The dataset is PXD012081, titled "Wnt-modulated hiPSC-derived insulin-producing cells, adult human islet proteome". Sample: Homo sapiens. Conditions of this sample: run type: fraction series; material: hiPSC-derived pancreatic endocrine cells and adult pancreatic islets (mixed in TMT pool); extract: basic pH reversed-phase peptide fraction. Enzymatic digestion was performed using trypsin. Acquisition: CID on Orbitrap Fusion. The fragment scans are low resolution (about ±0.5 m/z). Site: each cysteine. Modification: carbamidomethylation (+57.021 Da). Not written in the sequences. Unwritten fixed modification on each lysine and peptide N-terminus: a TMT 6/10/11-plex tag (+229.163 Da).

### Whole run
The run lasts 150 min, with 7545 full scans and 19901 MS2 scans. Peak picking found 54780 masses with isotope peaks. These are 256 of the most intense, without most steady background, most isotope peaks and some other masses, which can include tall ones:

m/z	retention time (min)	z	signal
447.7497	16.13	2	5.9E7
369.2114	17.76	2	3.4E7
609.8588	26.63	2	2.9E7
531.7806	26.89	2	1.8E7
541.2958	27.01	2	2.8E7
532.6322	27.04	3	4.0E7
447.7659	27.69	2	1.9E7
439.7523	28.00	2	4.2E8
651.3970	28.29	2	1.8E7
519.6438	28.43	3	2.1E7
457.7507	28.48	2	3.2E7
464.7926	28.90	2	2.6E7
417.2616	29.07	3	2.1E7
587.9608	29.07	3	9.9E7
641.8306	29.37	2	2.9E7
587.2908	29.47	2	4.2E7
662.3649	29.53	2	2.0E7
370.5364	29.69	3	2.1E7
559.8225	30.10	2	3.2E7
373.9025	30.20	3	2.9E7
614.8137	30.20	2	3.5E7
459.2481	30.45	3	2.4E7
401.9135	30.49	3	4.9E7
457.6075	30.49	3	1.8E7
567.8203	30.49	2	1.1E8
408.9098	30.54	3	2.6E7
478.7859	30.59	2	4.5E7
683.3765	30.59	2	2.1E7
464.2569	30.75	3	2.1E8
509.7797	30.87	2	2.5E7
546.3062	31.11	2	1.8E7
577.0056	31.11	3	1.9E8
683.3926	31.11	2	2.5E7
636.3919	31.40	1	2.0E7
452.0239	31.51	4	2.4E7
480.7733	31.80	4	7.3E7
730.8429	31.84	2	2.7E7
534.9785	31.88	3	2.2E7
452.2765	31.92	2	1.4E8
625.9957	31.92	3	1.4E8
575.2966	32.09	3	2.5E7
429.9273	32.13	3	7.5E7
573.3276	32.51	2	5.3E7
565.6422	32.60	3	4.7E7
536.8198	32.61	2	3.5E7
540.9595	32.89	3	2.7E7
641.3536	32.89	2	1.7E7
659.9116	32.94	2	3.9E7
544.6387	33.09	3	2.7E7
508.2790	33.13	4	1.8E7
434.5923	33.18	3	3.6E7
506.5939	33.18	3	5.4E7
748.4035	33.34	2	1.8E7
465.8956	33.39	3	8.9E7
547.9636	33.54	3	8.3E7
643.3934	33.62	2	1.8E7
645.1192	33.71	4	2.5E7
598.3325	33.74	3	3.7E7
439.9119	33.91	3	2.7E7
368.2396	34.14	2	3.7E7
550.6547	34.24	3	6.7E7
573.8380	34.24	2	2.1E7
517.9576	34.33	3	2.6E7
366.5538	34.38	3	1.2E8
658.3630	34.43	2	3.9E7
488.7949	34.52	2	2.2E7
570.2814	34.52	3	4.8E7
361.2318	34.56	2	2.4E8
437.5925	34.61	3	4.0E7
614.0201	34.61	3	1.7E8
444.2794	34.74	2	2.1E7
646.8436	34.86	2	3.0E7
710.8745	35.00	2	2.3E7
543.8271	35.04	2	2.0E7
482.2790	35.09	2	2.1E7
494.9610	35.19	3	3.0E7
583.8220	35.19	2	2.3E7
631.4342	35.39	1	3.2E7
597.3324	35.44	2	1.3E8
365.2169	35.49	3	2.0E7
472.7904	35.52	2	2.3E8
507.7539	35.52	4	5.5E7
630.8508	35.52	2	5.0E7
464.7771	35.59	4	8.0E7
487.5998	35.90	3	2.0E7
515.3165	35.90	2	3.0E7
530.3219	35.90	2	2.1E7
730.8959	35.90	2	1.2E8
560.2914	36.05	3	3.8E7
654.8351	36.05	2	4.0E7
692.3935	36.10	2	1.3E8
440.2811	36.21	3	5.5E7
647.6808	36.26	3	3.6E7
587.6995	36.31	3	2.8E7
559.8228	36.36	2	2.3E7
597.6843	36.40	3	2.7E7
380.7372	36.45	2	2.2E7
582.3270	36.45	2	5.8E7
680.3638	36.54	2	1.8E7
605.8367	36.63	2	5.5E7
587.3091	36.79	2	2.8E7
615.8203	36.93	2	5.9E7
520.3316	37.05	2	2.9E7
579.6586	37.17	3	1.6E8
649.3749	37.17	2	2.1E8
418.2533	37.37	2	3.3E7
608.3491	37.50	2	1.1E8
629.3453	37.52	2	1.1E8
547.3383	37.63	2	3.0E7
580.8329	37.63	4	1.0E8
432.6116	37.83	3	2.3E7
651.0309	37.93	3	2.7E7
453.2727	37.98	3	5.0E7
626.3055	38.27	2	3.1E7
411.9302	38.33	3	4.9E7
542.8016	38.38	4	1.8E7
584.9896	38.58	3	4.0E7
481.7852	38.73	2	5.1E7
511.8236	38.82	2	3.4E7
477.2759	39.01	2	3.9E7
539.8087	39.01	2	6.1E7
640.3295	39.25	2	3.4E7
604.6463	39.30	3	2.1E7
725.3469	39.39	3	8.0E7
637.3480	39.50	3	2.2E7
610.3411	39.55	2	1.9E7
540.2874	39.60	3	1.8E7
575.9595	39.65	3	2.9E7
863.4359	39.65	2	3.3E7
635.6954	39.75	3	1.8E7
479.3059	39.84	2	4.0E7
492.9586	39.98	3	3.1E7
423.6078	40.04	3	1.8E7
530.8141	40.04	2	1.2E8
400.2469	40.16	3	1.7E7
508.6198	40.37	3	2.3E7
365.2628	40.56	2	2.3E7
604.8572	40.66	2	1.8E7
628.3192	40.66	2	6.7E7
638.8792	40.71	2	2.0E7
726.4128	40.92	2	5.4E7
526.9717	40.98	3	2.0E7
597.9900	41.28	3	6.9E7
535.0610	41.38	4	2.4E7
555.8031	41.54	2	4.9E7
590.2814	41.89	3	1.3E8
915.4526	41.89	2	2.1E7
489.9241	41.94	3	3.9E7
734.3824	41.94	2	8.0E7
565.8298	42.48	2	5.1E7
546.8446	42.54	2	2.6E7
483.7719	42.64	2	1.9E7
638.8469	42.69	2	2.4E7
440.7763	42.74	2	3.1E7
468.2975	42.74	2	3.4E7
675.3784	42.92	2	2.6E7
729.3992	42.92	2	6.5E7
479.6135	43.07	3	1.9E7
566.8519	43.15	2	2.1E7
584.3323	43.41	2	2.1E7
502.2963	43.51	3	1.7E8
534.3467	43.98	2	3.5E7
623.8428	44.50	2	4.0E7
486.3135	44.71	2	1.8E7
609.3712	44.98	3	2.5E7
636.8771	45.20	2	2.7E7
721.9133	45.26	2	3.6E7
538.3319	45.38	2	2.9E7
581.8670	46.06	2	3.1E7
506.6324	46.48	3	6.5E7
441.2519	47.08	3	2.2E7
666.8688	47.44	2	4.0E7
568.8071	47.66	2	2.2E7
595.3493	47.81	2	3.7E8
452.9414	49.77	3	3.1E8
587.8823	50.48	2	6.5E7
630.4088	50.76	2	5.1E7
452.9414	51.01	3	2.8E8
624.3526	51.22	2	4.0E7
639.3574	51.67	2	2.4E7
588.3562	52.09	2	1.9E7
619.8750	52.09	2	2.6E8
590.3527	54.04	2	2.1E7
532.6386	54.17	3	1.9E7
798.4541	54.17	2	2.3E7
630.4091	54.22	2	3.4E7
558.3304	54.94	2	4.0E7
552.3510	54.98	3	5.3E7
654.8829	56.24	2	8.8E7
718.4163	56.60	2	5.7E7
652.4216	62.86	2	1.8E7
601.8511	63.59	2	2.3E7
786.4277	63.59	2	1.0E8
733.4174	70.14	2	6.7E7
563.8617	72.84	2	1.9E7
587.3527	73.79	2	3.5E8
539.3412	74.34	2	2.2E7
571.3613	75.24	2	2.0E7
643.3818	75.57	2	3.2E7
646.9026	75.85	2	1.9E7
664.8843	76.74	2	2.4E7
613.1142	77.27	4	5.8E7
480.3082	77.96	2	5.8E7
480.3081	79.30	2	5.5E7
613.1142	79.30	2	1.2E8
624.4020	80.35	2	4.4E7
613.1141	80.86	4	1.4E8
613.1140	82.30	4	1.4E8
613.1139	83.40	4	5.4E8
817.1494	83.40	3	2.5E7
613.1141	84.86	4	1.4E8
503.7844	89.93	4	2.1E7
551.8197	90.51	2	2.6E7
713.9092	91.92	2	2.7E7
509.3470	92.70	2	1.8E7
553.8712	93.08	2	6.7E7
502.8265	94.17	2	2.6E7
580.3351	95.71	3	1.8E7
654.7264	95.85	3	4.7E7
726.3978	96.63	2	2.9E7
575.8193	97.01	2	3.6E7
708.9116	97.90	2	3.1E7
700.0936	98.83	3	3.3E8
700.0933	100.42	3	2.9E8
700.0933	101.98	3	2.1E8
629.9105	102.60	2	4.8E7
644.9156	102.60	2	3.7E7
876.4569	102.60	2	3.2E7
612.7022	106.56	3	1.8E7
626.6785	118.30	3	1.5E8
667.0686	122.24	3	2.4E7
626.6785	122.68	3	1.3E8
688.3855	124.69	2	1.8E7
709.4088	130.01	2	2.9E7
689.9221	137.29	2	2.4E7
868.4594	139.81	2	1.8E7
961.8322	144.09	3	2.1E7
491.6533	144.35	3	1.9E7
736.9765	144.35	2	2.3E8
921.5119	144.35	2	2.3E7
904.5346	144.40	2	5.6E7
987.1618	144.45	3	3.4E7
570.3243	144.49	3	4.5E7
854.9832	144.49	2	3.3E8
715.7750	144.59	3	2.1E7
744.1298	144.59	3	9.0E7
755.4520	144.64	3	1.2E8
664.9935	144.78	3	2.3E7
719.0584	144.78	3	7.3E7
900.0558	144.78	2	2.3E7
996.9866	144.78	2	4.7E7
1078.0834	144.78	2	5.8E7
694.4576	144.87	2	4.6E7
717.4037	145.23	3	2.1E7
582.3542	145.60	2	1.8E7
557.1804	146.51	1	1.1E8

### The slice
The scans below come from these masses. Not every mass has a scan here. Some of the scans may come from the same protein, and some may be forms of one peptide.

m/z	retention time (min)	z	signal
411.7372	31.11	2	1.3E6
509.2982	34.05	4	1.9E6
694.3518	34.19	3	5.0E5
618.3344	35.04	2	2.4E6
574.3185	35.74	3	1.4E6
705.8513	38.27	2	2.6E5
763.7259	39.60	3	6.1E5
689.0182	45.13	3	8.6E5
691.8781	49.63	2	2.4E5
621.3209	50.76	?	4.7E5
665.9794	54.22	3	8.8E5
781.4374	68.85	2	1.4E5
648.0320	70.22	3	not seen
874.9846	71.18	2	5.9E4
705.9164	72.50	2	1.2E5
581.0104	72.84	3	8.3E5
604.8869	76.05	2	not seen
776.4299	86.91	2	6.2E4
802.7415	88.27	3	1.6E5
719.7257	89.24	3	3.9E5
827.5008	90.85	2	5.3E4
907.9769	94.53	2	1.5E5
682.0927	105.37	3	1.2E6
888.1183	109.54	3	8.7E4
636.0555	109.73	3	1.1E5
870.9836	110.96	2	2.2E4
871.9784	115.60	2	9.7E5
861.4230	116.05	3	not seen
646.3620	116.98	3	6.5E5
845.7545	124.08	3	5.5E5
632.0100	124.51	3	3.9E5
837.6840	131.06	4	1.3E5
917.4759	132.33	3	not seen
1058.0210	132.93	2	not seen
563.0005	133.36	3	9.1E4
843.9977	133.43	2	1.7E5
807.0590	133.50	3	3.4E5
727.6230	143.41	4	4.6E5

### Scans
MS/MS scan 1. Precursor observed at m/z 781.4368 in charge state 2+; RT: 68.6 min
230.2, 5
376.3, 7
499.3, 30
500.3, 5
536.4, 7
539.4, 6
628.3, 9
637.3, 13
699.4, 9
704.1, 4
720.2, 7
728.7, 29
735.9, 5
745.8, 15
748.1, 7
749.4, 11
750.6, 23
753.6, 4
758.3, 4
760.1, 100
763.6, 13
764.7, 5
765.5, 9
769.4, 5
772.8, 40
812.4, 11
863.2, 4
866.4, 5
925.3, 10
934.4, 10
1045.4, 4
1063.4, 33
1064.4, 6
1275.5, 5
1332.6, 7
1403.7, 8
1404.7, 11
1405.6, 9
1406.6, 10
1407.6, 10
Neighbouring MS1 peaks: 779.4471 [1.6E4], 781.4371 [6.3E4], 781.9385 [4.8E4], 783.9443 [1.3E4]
Assignments: p-18^2+ = 772.8; y7 = 1063.4; b3 = 499.3; y4 = 750.6; y3 = 637.3; b6 = 812.4; b7 = 925.3; y6 = 934.4; b5 = 699.4; b4 = 628.3; y2 = 536.4; y1 = 376.3; y7 13C = 1064.4; y9 = 1275.5; b3 13C = 500.3
Candidate peptides: {"GPDEALLTCK": "99%"}

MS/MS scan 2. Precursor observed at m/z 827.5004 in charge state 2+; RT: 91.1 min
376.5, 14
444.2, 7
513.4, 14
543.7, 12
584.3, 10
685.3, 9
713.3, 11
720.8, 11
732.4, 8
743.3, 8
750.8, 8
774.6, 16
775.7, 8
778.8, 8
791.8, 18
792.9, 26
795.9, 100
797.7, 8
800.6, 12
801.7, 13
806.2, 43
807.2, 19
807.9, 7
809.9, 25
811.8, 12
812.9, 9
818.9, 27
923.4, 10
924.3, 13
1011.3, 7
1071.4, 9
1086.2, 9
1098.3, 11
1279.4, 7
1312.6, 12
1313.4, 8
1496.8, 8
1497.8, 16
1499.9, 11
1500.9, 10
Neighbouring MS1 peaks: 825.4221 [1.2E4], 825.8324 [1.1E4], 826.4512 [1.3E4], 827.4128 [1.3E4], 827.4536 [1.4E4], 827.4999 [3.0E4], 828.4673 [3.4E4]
Assignments: y2 = 513.4; y4 = 713.3; y6 = 923.4; y3 = 584.3; b2 = 444.2
Candidate peptides: {"LTISSPLEAHK": "90%"}

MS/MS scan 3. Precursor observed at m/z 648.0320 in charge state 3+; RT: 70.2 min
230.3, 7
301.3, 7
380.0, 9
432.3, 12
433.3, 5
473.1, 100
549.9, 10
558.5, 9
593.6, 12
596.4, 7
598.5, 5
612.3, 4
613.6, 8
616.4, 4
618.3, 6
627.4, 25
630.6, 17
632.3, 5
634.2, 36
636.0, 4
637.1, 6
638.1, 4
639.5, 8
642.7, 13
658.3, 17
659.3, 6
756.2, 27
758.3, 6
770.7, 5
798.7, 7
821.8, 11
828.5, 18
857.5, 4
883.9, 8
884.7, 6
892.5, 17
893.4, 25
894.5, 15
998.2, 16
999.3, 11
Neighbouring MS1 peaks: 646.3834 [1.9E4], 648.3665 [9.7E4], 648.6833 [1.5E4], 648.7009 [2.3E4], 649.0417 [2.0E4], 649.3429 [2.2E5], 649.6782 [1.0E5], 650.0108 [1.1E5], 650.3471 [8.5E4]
Assignments: y6^2+ = 473.1; y9-18^2+ = 634.2; y11^2+ = 756.2; y3-18 = 627.4; b4 = 658.3; b2 = 432.3; y12^2+ = 821.8; y4^2+ = 380.0; b1 = 301.3; b4 13C = 659.3
Candidate peptides: {"AMPEPQDGELKIR": "98%"}

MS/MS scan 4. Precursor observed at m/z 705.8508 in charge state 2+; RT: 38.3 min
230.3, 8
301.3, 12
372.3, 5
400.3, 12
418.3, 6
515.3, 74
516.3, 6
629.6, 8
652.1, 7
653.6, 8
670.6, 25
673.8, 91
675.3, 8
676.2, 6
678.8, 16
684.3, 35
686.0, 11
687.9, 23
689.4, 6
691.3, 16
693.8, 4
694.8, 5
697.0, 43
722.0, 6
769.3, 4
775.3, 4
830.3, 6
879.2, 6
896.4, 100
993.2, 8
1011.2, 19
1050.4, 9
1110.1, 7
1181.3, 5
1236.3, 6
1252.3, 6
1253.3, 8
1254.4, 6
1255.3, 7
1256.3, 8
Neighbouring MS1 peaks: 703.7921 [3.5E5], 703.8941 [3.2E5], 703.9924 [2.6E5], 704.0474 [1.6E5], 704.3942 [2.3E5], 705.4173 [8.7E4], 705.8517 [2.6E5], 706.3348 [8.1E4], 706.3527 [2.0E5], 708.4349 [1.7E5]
Assignments: y7 = 896.4; b3 = 515.3; p-18^2+ = 697.0; y8 = 1011.2; b2 = 400.3; b1 = 301.3; b8 = 1050.4; b6 = 830.3; y3 = 418.3; y7-17 = 879.2; b3 13C = 516.3; a2 = 372.3
Candidate peptides: {"AVN(+0.98)NSNYGWR": "99%"}

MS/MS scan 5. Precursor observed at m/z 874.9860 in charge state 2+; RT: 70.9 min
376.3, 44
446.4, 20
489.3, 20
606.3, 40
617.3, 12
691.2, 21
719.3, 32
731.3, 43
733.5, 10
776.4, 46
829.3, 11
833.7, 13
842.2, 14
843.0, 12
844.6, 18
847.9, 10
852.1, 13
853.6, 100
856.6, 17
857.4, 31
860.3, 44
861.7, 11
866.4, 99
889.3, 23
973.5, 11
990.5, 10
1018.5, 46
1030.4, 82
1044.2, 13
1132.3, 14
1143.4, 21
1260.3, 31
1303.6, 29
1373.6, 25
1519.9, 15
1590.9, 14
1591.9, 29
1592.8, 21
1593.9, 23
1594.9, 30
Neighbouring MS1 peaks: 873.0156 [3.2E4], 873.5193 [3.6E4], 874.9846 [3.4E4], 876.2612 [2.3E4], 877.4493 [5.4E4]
Assignments: y7 = 1030.4; b5 = 776.4; b7 = 1018.5; y1 = 376.3; y5 = 860.3; y4 = 731.3; b3 = 606.3; b4 = 719.3; b9 = 1260.3; y9 = 1303.6; b10 = 1373.6; b6 = 889.3; a4 = 691.2; y8 = 1143.4; y2 = 489.3; b2 = 446.4; b8 = 1132.3; y3 = 617.3; y6 = 973.5; a7 = 990.5
Candidate peptides: {"SECIGLENQIK": "99%"}

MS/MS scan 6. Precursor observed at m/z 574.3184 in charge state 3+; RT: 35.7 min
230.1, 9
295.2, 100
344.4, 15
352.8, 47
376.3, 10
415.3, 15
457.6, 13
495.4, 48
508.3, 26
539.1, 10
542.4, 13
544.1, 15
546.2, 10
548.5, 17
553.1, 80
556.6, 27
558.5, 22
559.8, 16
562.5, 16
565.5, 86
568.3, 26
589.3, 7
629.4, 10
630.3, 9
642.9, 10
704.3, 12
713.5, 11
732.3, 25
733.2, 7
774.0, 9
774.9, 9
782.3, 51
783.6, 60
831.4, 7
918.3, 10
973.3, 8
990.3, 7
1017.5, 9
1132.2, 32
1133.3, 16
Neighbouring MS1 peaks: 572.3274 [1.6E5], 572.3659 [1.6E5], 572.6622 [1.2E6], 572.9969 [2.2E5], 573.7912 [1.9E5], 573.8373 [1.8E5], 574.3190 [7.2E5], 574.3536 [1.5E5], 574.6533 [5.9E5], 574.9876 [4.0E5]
Assignments: y3^2+ = 295.2; y7^2+ = 495.4; y4^2+ = 352.8; b9 = 1132.2; p-18^3+ = 568.3; b5 = 732.3; b9 13C = 1133.3; y8^2+ = 559.8; y4 = 704.3; b3 = 546.2; b7 = 918.3; b11^2+ = 774.0; b8 = 1017.5; y3 = 589.3; b5 13C = 733.2; b6 = 831.4
Candidate peptides: {"GCVGEVSVN(+0.98)GKR": "99%"}

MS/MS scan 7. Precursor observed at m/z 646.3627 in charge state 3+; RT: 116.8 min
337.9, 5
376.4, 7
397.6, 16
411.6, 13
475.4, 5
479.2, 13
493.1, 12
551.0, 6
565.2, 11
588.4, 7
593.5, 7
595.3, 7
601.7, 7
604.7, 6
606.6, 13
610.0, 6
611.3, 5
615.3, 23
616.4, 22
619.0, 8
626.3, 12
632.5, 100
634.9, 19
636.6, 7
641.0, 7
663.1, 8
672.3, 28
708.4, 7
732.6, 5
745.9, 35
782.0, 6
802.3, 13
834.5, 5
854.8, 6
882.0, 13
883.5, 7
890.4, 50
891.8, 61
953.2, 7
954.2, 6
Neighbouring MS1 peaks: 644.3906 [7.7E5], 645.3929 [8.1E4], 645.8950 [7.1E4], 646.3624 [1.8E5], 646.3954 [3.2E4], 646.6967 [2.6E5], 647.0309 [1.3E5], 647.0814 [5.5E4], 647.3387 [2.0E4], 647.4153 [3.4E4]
Assignments: y10^2+ = 632.5; b9^2+ = 745.9; b8^2+ = 672.3; b7^2+ = 615.3; b11^2+ = 882.0; b10^2+ = 802.3; b7-18^2+ = 606.6; b3^2+ = 411.6; b4^2+ = 493.1; b6^2+ = 565.2; y5 = 708.4; y4 = 595.3; b2^2+ = 337.9
Candidate peptides: {"KSFYGSTLFLCR": "99%"}

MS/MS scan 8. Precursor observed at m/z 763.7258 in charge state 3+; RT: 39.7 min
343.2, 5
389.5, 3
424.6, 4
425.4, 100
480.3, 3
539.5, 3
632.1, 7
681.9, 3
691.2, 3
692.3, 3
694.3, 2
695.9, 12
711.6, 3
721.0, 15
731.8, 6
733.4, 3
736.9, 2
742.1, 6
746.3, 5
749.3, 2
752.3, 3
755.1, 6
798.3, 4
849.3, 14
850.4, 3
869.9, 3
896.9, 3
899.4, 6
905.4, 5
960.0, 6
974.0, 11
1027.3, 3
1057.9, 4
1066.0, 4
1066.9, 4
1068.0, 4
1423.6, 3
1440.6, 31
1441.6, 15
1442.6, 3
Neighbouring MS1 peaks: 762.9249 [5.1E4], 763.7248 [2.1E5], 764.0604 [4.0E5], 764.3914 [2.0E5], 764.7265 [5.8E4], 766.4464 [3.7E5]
Assignments: b3^2+ = 425.4; y13 = 1440.6; y13 13C = 1441.6; y13^2+ = 721.0; b3 = 849.3; b8^2+ = 695.9; b13^2+ = 974.0; y8 = 899.4; b12^2+ = 905.4; b9^2+ = 746.3; y3 = 343.2; b15^2+ = 1057.9; y7 = 798.3; b5^2+ = 539.5; y13-17 = 1423.6; b3 13C = 850.4; b11^2+ = 869.9; y9 = 1027.3; y4 = 480.3
Candidate peptides: {"KFDPMGQQTCSAHPAR": "99%"}

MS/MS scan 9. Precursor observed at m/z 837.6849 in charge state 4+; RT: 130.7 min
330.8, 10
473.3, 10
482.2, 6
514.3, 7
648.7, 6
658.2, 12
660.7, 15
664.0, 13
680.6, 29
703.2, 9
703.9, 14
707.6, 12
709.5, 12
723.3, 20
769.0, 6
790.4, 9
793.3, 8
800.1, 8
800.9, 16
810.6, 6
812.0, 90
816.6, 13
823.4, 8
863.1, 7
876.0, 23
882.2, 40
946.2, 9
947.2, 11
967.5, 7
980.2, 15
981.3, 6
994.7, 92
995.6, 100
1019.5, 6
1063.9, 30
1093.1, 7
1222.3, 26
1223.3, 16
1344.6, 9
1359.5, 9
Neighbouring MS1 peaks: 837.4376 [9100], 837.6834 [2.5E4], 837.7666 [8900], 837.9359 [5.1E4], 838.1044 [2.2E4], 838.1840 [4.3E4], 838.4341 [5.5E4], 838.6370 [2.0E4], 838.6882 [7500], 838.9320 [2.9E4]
Assignments: y15^2+ = 994.7; y13^2+ = 882.2; y16^2+ = 1063.9; b10^2+ = 680.6; b9 = 1222.3; y21^3+ = 876.0; b4 = 723.3; y12^2+ = 800.9; b9 13C = 1223.3; b7 = 980.2; y15^3+ = 664.0; y10^2+ = 707.6; y16^3+ = 709.5; y3^2+ = 330.8; y18^3+ = 790.4; y14^2+ = 946.2; b22^2+ = 1344.6; b10 = 1359.5; y19^3+ = 823.4; b12^2+ = 793.3; y23^3+ = 967.5; y2-18 = 514.3; b6-18 = 863.1; b7 13C = 981.3
Candidate peptides: {"FACN(+0.98)GTVIEHPEYGEVIQLQGDQRK": "95%"}

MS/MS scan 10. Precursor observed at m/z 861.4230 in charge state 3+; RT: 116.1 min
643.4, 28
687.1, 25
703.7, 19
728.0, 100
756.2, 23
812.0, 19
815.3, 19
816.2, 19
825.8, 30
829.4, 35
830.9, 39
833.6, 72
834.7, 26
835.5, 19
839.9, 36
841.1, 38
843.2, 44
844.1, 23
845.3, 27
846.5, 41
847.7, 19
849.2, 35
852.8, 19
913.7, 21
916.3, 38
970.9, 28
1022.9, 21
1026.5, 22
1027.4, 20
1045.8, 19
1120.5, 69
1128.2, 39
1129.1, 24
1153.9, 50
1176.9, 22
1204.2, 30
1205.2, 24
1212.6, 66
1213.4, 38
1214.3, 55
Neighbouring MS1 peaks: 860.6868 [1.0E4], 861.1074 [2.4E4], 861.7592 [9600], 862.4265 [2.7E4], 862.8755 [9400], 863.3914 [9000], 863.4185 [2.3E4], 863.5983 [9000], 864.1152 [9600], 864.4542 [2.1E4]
Assignments: y10^2+ = 728.0; y12^2+ = 833.6; y16^2+ = 1120.5; b15^2+ = 1153.9; b7 = 1128.2; b5 = 916.3; y5 = 849.2; b16^2+ = 1204.2; y14^2+ = 970.9; b9^2+ = 687.1; b7 13C = 1129.1; b4 = 756.2; y13^2+ = 913.7; b13^2+ = 1045.8
Candidate peptides: {"LWNLCPDNMEACKSETR": "99%"}

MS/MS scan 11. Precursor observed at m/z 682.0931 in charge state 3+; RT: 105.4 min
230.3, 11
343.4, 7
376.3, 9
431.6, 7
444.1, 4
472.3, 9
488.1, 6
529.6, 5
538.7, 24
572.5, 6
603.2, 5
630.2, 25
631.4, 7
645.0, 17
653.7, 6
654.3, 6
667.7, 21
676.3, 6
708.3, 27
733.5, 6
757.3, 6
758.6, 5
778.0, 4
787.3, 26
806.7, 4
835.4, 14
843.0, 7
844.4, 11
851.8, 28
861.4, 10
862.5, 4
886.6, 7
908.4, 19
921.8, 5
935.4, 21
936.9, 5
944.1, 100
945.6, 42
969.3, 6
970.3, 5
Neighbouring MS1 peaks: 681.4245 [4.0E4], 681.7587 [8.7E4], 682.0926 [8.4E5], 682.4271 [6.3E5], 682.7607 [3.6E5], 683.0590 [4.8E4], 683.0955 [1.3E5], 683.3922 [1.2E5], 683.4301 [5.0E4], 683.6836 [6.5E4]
Assignments: y11^2+ = 851.8; y8^2+ = 708.3; y10^2+ = 787.3; b4 = 630.2; y5^2+ = 538.7; b11^2+ = 835.4; y3-17 = 844.4; y3 = 861.4; y1 = 376.3; b2 = 472.3; b1 = 343.4; b4 13C = 631.4; y2 = 733.5; p-18^3+ = 676.3; y9^2+ = 758.6; y3 13C = 862.5; y10-18^2+ = 778.0; a2 = 444.1
Candidate peptides: {"IEGTPLETIQKK": "99%"}

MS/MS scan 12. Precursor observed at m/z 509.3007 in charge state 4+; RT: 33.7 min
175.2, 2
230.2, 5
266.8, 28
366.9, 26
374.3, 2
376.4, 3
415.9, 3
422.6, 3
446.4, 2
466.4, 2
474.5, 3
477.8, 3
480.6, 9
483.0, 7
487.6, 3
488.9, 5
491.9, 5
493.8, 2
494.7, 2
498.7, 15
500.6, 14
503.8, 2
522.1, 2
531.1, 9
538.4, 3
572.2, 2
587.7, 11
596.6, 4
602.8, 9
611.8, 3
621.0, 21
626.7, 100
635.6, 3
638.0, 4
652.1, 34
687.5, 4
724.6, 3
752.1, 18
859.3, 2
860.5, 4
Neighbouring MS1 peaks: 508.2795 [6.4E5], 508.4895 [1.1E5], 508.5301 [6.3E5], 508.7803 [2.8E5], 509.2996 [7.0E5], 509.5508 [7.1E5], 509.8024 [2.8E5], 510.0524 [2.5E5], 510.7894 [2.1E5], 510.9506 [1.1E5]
Assignments: b8^2+ = 652.1; y2^2+ = 266.8; y4^2+ = 366.9; b11^3+ = 621.0; b10^2+ = 752.1; b7^2+ = 587.7; b5^2+ = 480.6; b6^2+ = 531.1; y8^2+ = 602.8; y7^2+ = 538.4; b4^2+ = 415.9; y11^2+ = 724.6; y1 = 175.2
Candidate peptides: {"KGGEETLEAEKR": "99%"}

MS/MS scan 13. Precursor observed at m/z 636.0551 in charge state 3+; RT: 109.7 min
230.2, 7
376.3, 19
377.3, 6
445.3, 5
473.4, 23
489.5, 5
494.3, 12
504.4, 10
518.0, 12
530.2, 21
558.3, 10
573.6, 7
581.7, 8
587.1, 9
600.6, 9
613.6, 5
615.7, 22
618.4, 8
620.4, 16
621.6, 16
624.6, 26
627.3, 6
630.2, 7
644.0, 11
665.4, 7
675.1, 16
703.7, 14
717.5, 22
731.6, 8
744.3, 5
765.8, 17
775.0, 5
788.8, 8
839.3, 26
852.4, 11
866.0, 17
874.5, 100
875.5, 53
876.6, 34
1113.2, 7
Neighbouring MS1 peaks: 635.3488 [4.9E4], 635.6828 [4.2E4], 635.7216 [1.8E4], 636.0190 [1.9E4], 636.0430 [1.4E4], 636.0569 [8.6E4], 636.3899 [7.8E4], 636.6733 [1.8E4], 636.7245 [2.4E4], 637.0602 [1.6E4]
Assignments: y2 = 473.4; b8^2+ = 717.5; y1 = 376.3; b9^2+ = 765.8; y3 = 620.4; y7^2+ = 675.1; y5^2+ = 518.0; b7^2+ = 644.0; b3 = 558.3; y6^2+ = 581.7; y9^2+ = 788.8; y8^2+ = 731.6; p-18^3+ = 630.2; y1 13C = 377.3; b4 = 744.3; y4^2+ = 489.5; b2 = 445.3
Candidate peptides: {"TNLWQGKFPK": "99%"}

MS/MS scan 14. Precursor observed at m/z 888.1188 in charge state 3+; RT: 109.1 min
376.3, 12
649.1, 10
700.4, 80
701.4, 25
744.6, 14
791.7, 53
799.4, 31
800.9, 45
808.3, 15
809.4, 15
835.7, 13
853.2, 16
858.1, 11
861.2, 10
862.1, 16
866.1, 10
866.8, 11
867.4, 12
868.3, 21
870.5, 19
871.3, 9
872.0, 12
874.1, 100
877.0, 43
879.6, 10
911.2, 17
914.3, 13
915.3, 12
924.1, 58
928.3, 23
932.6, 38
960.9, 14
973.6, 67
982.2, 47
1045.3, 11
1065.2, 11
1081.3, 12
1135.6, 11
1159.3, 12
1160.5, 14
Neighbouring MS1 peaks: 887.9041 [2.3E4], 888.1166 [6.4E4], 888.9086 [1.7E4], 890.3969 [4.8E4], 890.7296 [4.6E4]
Assignments: no assignments
Candidate peptides: unknown

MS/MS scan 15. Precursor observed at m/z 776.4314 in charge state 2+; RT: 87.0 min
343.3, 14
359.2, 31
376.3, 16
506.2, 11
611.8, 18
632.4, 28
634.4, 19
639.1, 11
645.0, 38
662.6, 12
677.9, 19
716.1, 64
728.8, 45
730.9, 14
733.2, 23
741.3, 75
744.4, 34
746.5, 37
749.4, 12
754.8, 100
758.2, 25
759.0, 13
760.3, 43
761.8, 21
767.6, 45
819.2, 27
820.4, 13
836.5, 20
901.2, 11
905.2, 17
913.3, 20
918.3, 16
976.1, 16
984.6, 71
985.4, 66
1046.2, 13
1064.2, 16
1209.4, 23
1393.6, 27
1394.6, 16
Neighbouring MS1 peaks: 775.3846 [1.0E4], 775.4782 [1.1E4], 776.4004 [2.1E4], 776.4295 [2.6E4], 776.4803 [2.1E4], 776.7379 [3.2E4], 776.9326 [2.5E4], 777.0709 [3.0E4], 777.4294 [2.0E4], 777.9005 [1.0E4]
Assignments: b4-17 = 716.1; p-18^2+ = 767.6; y7 = 819.2; b4 = 733.2; y10 = 1209.4; b3 = 634.4; y8 = 918.3; b1 = 343.3; y9 = 1046.2; b2 = 506.2; y8-17 or b6-18 = 901.2
Candidate peptides: {"LYQVSVGQCLR": "99%"}

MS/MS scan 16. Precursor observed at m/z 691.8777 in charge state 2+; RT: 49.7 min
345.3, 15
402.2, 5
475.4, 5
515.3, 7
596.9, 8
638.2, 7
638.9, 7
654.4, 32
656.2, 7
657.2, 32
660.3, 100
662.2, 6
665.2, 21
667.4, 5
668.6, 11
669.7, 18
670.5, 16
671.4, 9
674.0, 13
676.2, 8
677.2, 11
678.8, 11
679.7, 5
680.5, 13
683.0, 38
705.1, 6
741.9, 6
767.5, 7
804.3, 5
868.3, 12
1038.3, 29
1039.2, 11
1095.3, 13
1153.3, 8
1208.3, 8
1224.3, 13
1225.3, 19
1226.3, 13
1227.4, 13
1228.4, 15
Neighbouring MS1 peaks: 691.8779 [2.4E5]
Assignments: p-18^2+ = 683.0; y10 or b8 = 1038.3; y3 or b1 = 345.3; b9 = 1095.3; y8 = 868.3; b10 = 1208.3; b3 = 515.3; y7 = 767.5; y6-18 = 662.2; b2 = 402.2; b6 = 804.3
Candidate peptides: {"N(+0.98)GLTSTYAGIR": "95%"}

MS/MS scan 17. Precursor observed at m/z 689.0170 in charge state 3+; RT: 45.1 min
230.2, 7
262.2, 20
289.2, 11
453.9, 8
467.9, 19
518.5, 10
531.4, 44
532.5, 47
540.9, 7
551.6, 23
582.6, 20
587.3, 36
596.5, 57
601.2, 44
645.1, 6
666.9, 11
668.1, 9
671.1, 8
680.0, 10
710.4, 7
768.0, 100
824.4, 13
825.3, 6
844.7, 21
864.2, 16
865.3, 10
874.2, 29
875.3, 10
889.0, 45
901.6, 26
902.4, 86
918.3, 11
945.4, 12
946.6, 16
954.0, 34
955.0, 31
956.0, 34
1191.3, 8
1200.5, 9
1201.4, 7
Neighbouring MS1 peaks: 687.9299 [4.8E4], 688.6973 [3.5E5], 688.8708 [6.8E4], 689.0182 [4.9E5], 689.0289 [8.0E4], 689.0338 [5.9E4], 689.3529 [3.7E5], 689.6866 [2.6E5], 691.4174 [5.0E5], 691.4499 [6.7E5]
Assignments: b9^2+ = 768.0; b6^2+ = 596.5; b5^2+ = 532.5; b11^2+ = 889.0; y4 = 531.4; b6-18^2+ = 587.3; y7 = 874.2; b4^2+ = 467.9; b10^2+ = 824.4; y2 = 289.2; y7 13C = 875.3; b8^2+ = 710.4; b7^2+ = 645.1
Candidate peptides: {"MKSEEQPMDLENR": "90%"}

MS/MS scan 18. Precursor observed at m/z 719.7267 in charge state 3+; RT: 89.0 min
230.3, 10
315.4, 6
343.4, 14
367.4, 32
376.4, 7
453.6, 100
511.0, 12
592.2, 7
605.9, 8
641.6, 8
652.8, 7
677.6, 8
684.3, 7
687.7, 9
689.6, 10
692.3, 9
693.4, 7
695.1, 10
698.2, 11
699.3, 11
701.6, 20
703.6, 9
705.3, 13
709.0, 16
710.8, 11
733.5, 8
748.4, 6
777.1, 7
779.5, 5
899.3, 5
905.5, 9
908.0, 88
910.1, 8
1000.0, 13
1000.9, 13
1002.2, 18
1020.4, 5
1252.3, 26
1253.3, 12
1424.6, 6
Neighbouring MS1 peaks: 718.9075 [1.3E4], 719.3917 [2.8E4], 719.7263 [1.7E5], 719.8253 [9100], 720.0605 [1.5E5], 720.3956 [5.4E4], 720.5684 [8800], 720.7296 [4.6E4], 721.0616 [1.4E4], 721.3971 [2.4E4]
Assignments: y4^2+ = 453.6; y11^2+ = 908.0; y2^2+ = 367.4; b8 = 1252.3; b1 = 343.4; b8 13C = 1253.3; y5^2+ = 511.0; y4 = 905.5; y2 = 733.5; y11^3+ = 605.9; y1 = 376.4; y6^2+ = 592.2; b10 = 1424.6; y9^2+ = 779.5; y5 = 1020.4
Candidate peptides: {"LPCICTYN(+0.98)GDKK": "99%"}

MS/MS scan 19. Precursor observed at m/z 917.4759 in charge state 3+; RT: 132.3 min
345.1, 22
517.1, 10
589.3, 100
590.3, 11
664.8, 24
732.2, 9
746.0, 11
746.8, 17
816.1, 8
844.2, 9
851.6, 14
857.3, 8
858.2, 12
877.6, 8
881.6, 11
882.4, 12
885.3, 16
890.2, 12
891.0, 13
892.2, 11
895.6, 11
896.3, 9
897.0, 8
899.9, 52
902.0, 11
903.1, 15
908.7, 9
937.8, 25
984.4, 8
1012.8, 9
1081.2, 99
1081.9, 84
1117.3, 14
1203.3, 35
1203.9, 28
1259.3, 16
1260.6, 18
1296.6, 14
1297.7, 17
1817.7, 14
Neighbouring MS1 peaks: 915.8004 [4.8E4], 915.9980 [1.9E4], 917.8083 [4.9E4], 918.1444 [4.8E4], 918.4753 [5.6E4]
Assignments: y5 = 589.3; b15^2+ = 1081.2; b12-18^2+ or b12-17^2+ = 899.9; y19^2+ = 1203.3; y14-18^2+ = 937.8; b8^2+ = 664.8; b1 = 345.1; b9^2+ = 746.8; y11 = 1259.3; y17^2+ = 1117.3; b11^2+ = 851.6; b6 = 858.2; y13^2+ = 890.2; y5 13C = 590.3; y13-18^2+ = 881.6; b3 = 517.1; b12^2+ = 908.7
Candidate peptides: {"N(+0.98)GDVIELKYPLNCADPTSER": "85%"}

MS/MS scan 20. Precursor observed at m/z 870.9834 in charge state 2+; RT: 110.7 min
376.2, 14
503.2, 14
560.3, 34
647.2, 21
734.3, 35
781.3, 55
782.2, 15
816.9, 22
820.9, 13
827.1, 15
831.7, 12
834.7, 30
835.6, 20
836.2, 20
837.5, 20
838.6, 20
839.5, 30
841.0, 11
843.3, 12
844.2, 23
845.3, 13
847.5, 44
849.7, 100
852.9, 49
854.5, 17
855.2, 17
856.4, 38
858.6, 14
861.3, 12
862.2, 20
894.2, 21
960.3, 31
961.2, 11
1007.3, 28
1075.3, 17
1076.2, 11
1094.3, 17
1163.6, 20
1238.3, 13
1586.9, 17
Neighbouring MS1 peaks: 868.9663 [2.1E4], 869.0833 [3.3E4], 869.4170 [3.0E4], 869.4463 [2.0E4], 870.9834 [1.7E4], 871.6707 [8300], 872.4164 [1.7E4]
Assignments: b5 = 781.3; y6 = 847.5; y5 = 734.3; y3 = 560.3; y7 = 960.3; b7 = 1007.3; y4 = 647.2; b6 = 894.2; b8 = 1094.3; y8 = 1075.3; b5 13C = 782.2; b3 = 503.2; y1 = 376.2; y9 = 1238.3; y7 13C = 961.2; y8 13C = 1076.2
Candidate peptides: {"AAMYDIISSPSK": "99%"}

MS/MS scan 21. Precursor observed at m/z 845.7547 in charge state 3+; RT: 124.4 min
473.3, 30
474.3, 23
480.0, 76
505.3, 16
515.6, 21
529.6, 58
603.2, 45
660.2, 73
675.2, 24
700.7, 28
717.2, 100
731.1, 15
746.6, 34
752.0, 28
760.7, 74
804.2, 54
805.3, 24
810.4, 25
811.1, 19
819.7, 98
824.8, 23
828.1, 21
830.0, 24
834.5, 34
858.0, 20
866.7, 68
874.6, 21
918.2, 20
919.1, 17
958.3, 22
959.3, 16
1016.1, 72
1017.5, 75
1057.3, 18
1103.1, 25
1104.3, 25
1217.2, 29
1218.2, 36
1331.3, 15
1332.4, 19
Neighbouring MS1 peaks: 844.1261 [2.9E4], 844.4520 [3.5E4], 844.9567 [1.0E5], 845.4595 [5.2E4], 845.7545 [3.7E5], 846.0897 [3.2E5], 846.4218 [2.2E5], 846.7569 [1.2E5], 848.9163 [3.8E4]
Assignments: b4 = 717.2; b6^2+ = 480.0; b11^2+ = 760.7; b9^2+ = 660.2; y8 = 1016.1; b13^2+ = 866.7; b7^2+ = 529.6; y6 = 804.2; b8^2+ = 603.2; b2 = 473.3; y10 = 1217.2; y9 = 1103.1; y6 13C = 805.3; y5 = 675.2; b6 = 958.3; b7 = 1057.3; b6 13C = 959.3; y11 = 1331.3
Candidate peptides: {"RSPFLQVFNNSPDESSYYR": "99%"}

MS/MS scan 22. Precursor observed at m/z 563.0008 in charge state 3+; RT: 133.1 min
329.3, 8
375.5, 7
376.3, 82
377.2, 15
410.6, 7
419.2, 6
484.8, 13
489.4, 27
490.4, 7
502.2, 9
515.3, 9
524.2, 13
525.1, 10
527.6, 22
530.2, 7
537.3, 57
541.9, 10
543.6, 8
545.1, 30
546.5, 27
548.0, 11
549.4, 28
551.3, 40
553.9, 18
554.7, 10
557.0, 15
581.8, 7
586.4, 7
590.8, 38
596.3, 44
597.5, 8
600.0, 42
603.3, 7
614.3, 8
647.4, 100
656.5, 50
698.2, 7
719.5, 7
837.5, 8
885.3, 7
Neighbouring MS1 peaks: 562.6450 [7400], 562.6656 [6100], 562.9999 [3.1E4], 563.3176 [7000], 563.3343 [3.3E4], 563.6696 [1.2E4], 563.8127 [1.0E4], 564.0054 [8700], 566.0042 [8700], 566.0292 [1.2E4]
Assignments: b11-18^2+ = 647.4; y1 = 376.3; b11^2+ = 656.5; b4 = 596.3; b10^2+ = 600.0; b10-18^2+ = 590.8; b9^2+ = 549.4; y2 = 489.4; y8^2+ = 546.5; y1 13C = 377.2; b8^2+ = 484.8; b7 = 837.5; b4 13C = 597.5; b1 = 329.3; y4 = 719.5; y2 13C = 490.4; b7^2+ = 419.2
Candidate peptides: {"VPGIPSGMETLK": "99%"}

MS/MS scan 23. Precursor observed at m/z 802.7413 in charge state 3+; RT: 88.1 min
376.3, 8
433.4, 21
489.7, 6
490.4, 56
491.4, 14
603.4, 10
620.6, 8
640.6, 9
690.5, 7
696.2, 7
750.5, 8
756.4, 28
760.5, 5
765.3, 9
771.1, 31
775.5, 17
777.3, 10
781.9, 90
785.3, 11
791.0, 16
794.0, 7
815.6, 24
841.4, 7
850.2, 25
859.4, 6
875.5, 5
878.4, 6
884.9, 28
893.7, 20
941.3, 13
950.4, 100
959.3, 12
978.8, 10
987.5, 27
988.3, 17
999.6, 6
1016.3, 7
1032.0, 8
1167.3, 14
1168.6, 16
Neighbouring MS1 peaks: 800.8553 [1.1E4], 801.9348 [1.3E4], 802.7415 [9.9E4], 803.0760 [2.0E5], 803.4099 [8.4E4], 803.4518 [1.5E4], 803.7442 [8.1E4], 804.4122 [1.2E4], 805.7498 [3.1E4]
Assignments: y3 = 490.4; b16^2+ = 987.5; b13-18^2+ = 850.2; b12^2+ = 815.6; y2 = 433.4; b14-18^2+ = 893.7; y3 13C = 491.4; b15^2+ = 959.3; y4 = 603.4; y6 = 777.3; b11^2+ = 765.3; y1 = 376.3; y10^2+ = 620.6; y5 = 690.5; b17^2+ = 1016.3; y6-17 = 760.5
Candidate peptides: {"YLQDDTSDPTYTSSLGGK": "90%"}

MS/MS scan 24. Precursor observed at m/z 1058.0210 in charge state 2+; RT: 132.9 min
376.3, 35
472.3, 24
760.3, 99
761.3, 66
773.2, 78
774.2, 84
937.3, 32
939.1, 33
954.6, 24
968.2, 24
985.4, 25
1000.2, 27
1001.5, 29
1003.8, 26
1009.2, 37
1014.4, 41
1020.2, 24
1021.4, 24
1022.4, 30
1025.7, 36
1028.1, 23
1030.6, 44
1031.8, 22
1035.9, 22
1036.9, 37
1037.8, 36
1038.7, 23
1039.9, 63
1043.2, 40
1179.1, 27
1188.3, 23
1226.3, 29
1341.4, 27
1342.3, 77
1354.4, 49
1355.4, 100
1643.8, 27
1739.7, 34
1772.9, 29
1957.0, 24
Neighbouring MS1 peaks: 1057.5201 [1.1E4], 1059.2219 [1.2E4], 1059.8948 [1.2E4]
Assignments: y5 = 760.3; b4 = 773.2; b8 = 1354.4; y1 = 376.3; y9 = 1341.4; b2 = 472.3
Candidate peptides: {"IEWDYECEPGMVK isolated at M+1": "35%", "TCNSEESGNFPMRK": "20%"}
Another sequence also explains some of the peaks.

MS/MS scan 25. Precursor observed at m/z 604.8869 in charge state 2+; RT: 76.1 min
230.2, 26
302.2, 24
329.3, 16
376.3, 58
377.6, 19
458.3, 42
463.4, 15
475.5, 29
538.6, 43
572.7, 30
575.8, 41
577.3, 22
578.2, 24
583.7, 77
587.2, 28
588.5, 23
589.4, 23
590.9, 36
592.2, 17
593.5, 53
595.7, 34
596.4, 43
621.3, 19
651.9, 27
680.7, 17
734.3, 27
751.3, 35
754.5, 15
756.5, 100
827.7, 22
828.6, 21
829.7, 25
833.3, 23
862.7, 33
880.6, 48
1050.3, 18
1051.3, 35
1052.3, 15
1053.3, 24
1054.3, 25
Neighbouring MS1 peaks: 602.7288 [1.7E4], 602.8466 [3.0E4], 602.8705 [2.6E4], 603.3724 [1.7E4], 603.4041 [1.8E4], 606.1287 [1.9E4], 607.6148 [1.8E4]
Assignments: no assignments
Candidate peptides: none found

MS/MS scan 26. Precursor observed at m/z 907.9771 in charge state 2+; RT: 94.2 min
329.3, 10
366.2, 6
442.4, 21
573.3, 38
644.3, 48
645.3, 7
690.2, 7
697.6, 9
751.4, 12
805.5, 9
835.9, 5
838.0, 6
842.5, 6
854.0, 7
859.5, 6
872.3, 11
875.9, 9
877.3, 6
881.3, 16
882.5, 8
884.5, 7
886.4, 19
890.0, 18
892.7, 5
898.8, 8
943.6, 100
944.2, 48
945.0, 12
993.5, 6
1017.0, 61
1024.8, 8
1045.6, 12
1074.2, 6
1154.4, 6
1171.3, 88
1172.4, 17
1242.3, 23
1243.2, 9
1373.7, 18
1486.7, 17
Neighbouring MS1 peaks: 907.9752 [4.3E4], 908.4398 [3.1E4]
Assignments: y10 = 1171.3; b4 = 644.3; b3 = 573.3; y11 = 1242.3; b2 = 442.4; y12 = 1373.7; y10 13C = 1172.4; y13 = 1486.7; y7-18 = 872.3; b1 = 329.3; y11 13C = 1243.2; p-18^2+ = 898.8; b4 13C = 645.3; y10-17 = 1154.4
Candidate peptides: {"VLMAPPSMVNNEQR": "99%"}

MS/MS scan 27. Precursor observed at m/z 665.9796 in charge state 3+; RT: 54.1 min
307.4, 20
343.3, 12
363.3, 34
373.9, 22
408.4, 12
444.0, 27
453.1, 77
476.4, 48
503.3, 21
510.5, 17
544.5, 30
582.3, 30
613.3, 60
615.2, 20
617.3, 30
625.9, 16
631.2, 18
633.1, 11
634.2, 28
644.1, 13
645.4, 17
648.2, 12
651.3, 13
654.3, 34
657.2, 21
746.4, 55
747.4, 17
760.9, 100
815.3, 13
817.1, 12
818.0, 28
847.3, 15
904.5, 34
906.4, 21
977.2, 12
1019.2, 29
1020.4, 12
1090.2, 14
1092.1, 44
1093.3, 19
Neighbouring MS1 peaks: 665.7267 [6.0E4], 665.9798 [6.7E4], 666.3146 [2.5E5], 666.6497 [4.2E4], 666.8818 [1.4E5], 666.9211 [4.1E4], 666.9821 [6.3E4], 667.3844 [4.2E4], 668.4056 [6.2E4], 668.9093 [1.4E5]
Assignments: b11^2+ = 760.9; y8^2+ = 453.1; y5 = 613.3; b4 = 746.4; y4 = 476.4; y3 = 363.3; y8 = 904.5; b3 = 617.3; b4^2+ = 373.9; b2 = 503.3; b5 = 906.4; y5^2+ = 307.4; y9^2+ = 510.5; y11^2+ = 625.9; b1 = 343.3
Candidate peptides: {"LCNECADGSFHLSTR": "99%"}

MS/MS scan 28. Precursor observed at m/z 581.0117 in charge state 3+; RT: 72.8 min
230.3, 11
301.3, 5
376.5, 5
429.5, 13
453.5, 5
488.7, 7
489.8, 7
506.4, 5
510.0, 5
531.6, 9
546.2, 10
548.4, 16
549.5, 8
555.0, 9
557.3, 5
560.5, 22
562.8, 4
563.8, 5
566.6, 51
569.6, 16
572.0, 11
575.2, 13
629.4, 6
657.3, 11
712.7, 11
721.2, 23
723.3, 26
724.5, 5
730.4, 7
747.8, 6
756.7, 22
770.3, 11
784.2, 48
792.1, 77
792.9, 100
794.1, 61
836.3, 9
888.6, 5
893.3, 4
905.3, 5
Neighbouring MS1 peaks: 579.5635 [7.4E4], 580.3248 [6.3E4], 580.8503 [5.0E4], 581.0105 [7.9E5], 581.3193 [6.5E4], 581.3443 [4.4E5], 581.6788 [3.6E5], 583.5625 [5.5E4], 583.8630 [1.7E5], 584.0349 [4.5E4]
Assignments: b10^2+ = 784.2; b4 = 723.3; y10^2+ = 721.2; b8^2+ = 548.4; p-18^3+ = 575.2; y9^2+ = 657.3; b5 = 836.3; b7-18^2+ = 488.7; y4-17 = 730.4; y3-17 = 629.4; b4 13C = 724.5; y6^2+ = 453.5; y6 = 905.3; b1 = 301.3; y7^2+ = 510.0; b6 = 893.3
Candidate peptides: {"AQFFLGTTNKR": "99%"}

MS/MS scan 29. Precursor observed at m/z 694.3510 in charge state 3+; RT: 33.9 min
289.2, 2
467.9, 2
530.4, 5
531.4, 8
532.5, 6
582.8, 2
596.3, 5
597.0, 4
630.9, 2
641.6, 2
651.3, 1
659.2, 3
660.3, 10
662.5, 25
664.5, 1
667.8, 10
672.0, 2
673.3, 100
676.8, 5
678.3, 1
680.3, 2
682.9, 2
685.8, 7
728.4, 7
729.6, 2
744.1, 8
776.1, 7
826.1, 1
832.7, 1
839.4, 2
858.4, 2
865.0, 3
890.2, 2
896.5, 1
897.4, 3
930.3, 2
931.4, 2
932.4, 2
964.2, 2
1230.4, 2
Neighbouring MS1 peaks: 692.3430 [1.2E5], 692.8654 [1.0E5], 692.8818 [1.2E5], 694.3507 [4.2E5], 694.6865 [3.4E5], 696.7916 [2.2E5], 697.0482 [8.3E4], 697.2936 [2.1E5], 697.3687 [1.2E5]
Relative to scan 17, the neutral mass is about 16.00 Da heavier. Shared peaks include scan 17's b6^2+ and y4. Shifted by that mass, divided by the ion's charge: scan 17's b9^2+ to 776.1, b11^2+ to 897.4.
Assignments: y11-18^2+ = 673.3; y4 = 531.4; b9^2+ = 776.1; b6^2+ = 596.3; b11^2+ = 897.4
Candidate peptides: {"MKSEEQPM(+15.99)DLENR": "90%"}

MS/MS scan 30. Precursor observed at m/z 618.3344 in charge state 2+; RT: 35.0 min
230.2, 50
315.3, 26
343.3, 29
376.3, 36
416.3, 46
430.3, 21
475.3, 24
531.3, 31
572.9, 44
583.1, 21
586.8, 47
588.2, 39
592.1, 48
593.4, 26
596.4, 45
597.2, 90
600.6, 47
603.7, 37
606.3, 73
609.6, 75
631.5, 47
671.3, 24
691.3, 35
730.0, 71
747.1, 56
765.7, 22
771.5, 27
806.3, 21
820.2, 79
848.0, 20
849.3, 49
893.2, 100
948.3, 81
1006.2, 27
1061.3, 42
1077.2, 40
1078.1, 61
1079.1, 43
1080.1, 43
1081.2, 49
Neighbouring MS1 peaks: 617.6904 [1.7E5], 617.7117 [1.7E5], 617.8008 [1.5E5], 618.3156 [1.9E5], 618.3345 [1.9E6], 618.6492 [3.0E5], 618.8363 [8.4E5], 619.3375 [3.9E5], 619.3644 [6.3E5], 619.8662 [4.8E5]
Assignments: y7 = 893.2; b6 = 948.3; b5 = 820.2; b7 = 1061.3; b4 = 691.3; b3 = 531.3; y6 = 806.3; b2 = 430.3
Candidate peptides: {"LSTCEQLR": "99%"}

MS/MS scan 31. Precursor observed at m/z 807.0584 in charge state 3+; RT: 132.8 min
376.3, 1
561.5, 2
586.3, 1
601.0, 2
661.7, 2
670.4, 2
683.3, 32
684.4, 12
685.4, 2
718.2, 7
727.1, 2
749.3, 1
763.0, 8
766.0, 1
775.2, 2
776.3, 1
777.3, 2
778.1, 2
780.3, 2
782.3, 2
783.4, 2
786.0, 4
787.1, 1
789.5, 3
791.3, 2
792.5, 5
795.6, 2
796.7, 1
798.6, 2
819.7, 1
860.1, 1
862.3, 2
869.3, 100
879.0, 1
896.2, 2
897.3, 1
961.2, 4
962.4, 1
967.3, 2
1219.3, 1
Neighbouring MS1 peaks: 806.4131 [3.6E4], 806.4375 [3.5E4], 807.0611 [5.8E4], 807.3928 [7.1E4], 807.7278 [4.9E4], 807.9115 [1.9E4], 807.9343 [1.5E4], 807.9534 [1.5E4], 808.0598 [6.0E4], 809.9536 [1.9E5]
Assignments: b14^2+ = 869.3; y6 = 683.3; y6 13C = 684.4; b7 = 961.2; y7 = 782.3
Candidate peptides: {"EMSADVVCMSLANVPPGEQR": "90%"}

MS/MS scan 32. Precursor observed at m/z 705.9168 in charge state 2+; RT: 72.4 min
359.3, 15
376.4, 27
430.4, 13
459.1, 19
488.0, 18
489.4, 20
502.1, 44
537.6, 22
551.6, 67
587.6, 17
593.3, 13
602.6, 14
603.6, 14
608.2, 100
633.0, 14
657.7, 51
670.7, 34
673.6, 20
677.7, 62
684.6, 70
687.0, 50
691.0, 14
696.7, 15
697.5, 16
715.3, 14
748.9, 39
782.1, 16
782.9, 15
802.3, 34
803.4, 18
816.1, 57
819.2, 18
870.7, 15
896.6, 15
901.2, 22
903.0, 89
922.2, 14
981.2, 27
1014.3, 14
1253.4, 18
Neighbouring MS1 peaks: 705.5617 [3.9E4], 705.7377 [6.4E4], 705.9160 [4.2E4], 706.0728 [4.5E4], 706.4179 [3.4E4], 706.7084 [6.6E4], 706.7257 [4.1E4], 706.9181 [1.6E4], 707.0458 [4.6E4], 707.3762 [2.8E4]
Assignments: y1 = 376.4; y2 = 489.4; b1 = 359.3; y3 = 602.6; b3 = 593.3; b2 = 430.4
Candidate peptides: {"EAYDTLIK": "90%"}

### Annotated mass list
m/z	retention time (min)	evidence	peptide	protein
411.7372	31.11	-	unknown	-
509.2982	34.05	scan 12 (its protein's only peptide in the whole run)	KGGEETLEAEKR	PALM3 (rests on one peptide)
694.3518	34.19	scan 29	MKSEEQPM(+15.99)DLENR	RSF1
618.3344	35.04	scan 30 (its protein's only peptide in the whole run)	LSTCEQLR	PIGQ (rests on one peptide)
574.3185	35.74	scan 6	GCVGEVSVN(+0.98)GKR	HSPG2
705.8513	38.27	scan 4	AVN(+0.98)NSNYGWR	THOC1
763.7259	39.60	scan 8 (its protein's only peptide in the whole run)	KFDPMGQQTCSAHPAR	NOP10 (rests on one peptide)
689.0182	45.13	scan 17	MKSEEQPMDLENR	RSF1
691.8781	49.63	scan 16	N(+0.98)GLTSTYAGIR	ROBO1
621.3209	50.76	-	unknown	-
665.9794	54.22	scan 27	LCNECADGSFHLSTR	HSPG2
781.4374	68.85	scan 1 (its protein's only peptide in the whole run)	GPDEALLTCK	TTC7B (rests on one peptide)
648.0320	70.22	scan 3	AMPEPQDGELKIR	VAT1L
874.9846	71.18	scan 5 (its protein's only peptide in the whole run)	SECIGLENQIK	HAUS6 (rests on one peptide)
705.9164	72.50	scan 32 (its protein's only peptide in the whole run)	EAYDTLIK	FAS (rests on one peptide)
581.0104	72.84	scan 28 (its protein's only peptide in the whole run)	AQFFLGTTNKR	ARMC1 (rests on one peptide)
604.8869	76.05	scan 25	unknown	-
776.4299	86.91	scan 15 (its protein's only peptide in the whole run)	LYQVSVGQCLR	GALNT11 (rests on one peptide)
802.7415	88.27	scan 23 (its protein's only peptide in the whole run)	YLQDDTSDPTYTSSLGGK	EPHB1 (rests on one peptide)
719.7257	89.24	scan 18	LPCICTYN(+0.98)GDKK	STRN3
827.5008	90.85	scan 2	LTISSPLEAHK	SF3B3
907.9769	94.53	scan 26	VLMAPPSMVNNEQR	XPO4
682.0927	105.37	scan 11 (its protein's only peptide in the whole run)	IEGTPLETIQKK	NDUFB3 (rests on one peptide)
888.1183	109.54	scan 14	unknown	-
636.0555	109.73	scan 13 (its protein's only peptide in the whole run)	TNLWQGKFPK	SUMF2 (rests on one peptide)
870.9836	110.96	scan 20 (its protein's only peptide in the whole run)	AAMYDIISSPSK	NIPBL (rests on one peptide)
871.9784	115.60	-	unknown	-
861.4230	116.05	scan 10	LWNLCPDNMEACKSETR	THOC1
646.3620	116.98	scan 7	KSFYGSTLFLCR	FASN
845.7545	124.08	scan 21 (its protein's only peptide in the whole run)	RSPFLQVFNNSPDESSYYR	SEC23B (rests on one peptide)
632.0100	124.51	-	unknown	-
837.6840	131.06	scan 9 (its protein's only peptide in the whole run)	FACN(+0.98)GTVIEHPEYGEVIQLQGDQRK	EIF1B (or a close relative) (rests on one peptide)
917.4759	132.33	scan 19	N(+0.98)GDVIELKYPLNCADPTSER	PTPN11
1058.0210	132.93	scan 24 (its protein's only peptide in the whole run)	IEWDYECEPGMVK isolated at M+1 (only a guess)	SPC24, if the peptide is right (rests on one peptide)
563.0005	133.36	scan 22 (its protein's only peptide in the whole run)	VPGIPSGMETLK	SULT1A2 (rests on one peptide)
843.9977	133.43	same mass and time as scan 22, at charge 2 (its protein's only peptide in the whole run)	VPGIPSGMETLK	SULT1A2 (rests on one peptide)
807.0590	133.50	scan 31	EMSADVVCMSLANVPPGEQR	SF3B3
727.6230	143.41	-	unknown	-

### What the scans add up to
- Scans 2 and 31: 2 peptides of Splicing factor 3B subunit 3 (SF3B3, Q15393). These scans cover residues 152-162 and 582-601 of its 1217 residues.
- Scans 4 and 10: 2 peptides of THO complex subunit 1 (THOC1, Q96FV9). These scans cover residues 441-457 and 486-495 of its 657 residues.
- Scans 6 and 27: 2 peptides of Basement membrane-specific heparan sulfate proteoglycan core protein (HSPG2, P98160). These scans cover residues 902-916 and 4075-4086 of its 4391 residues.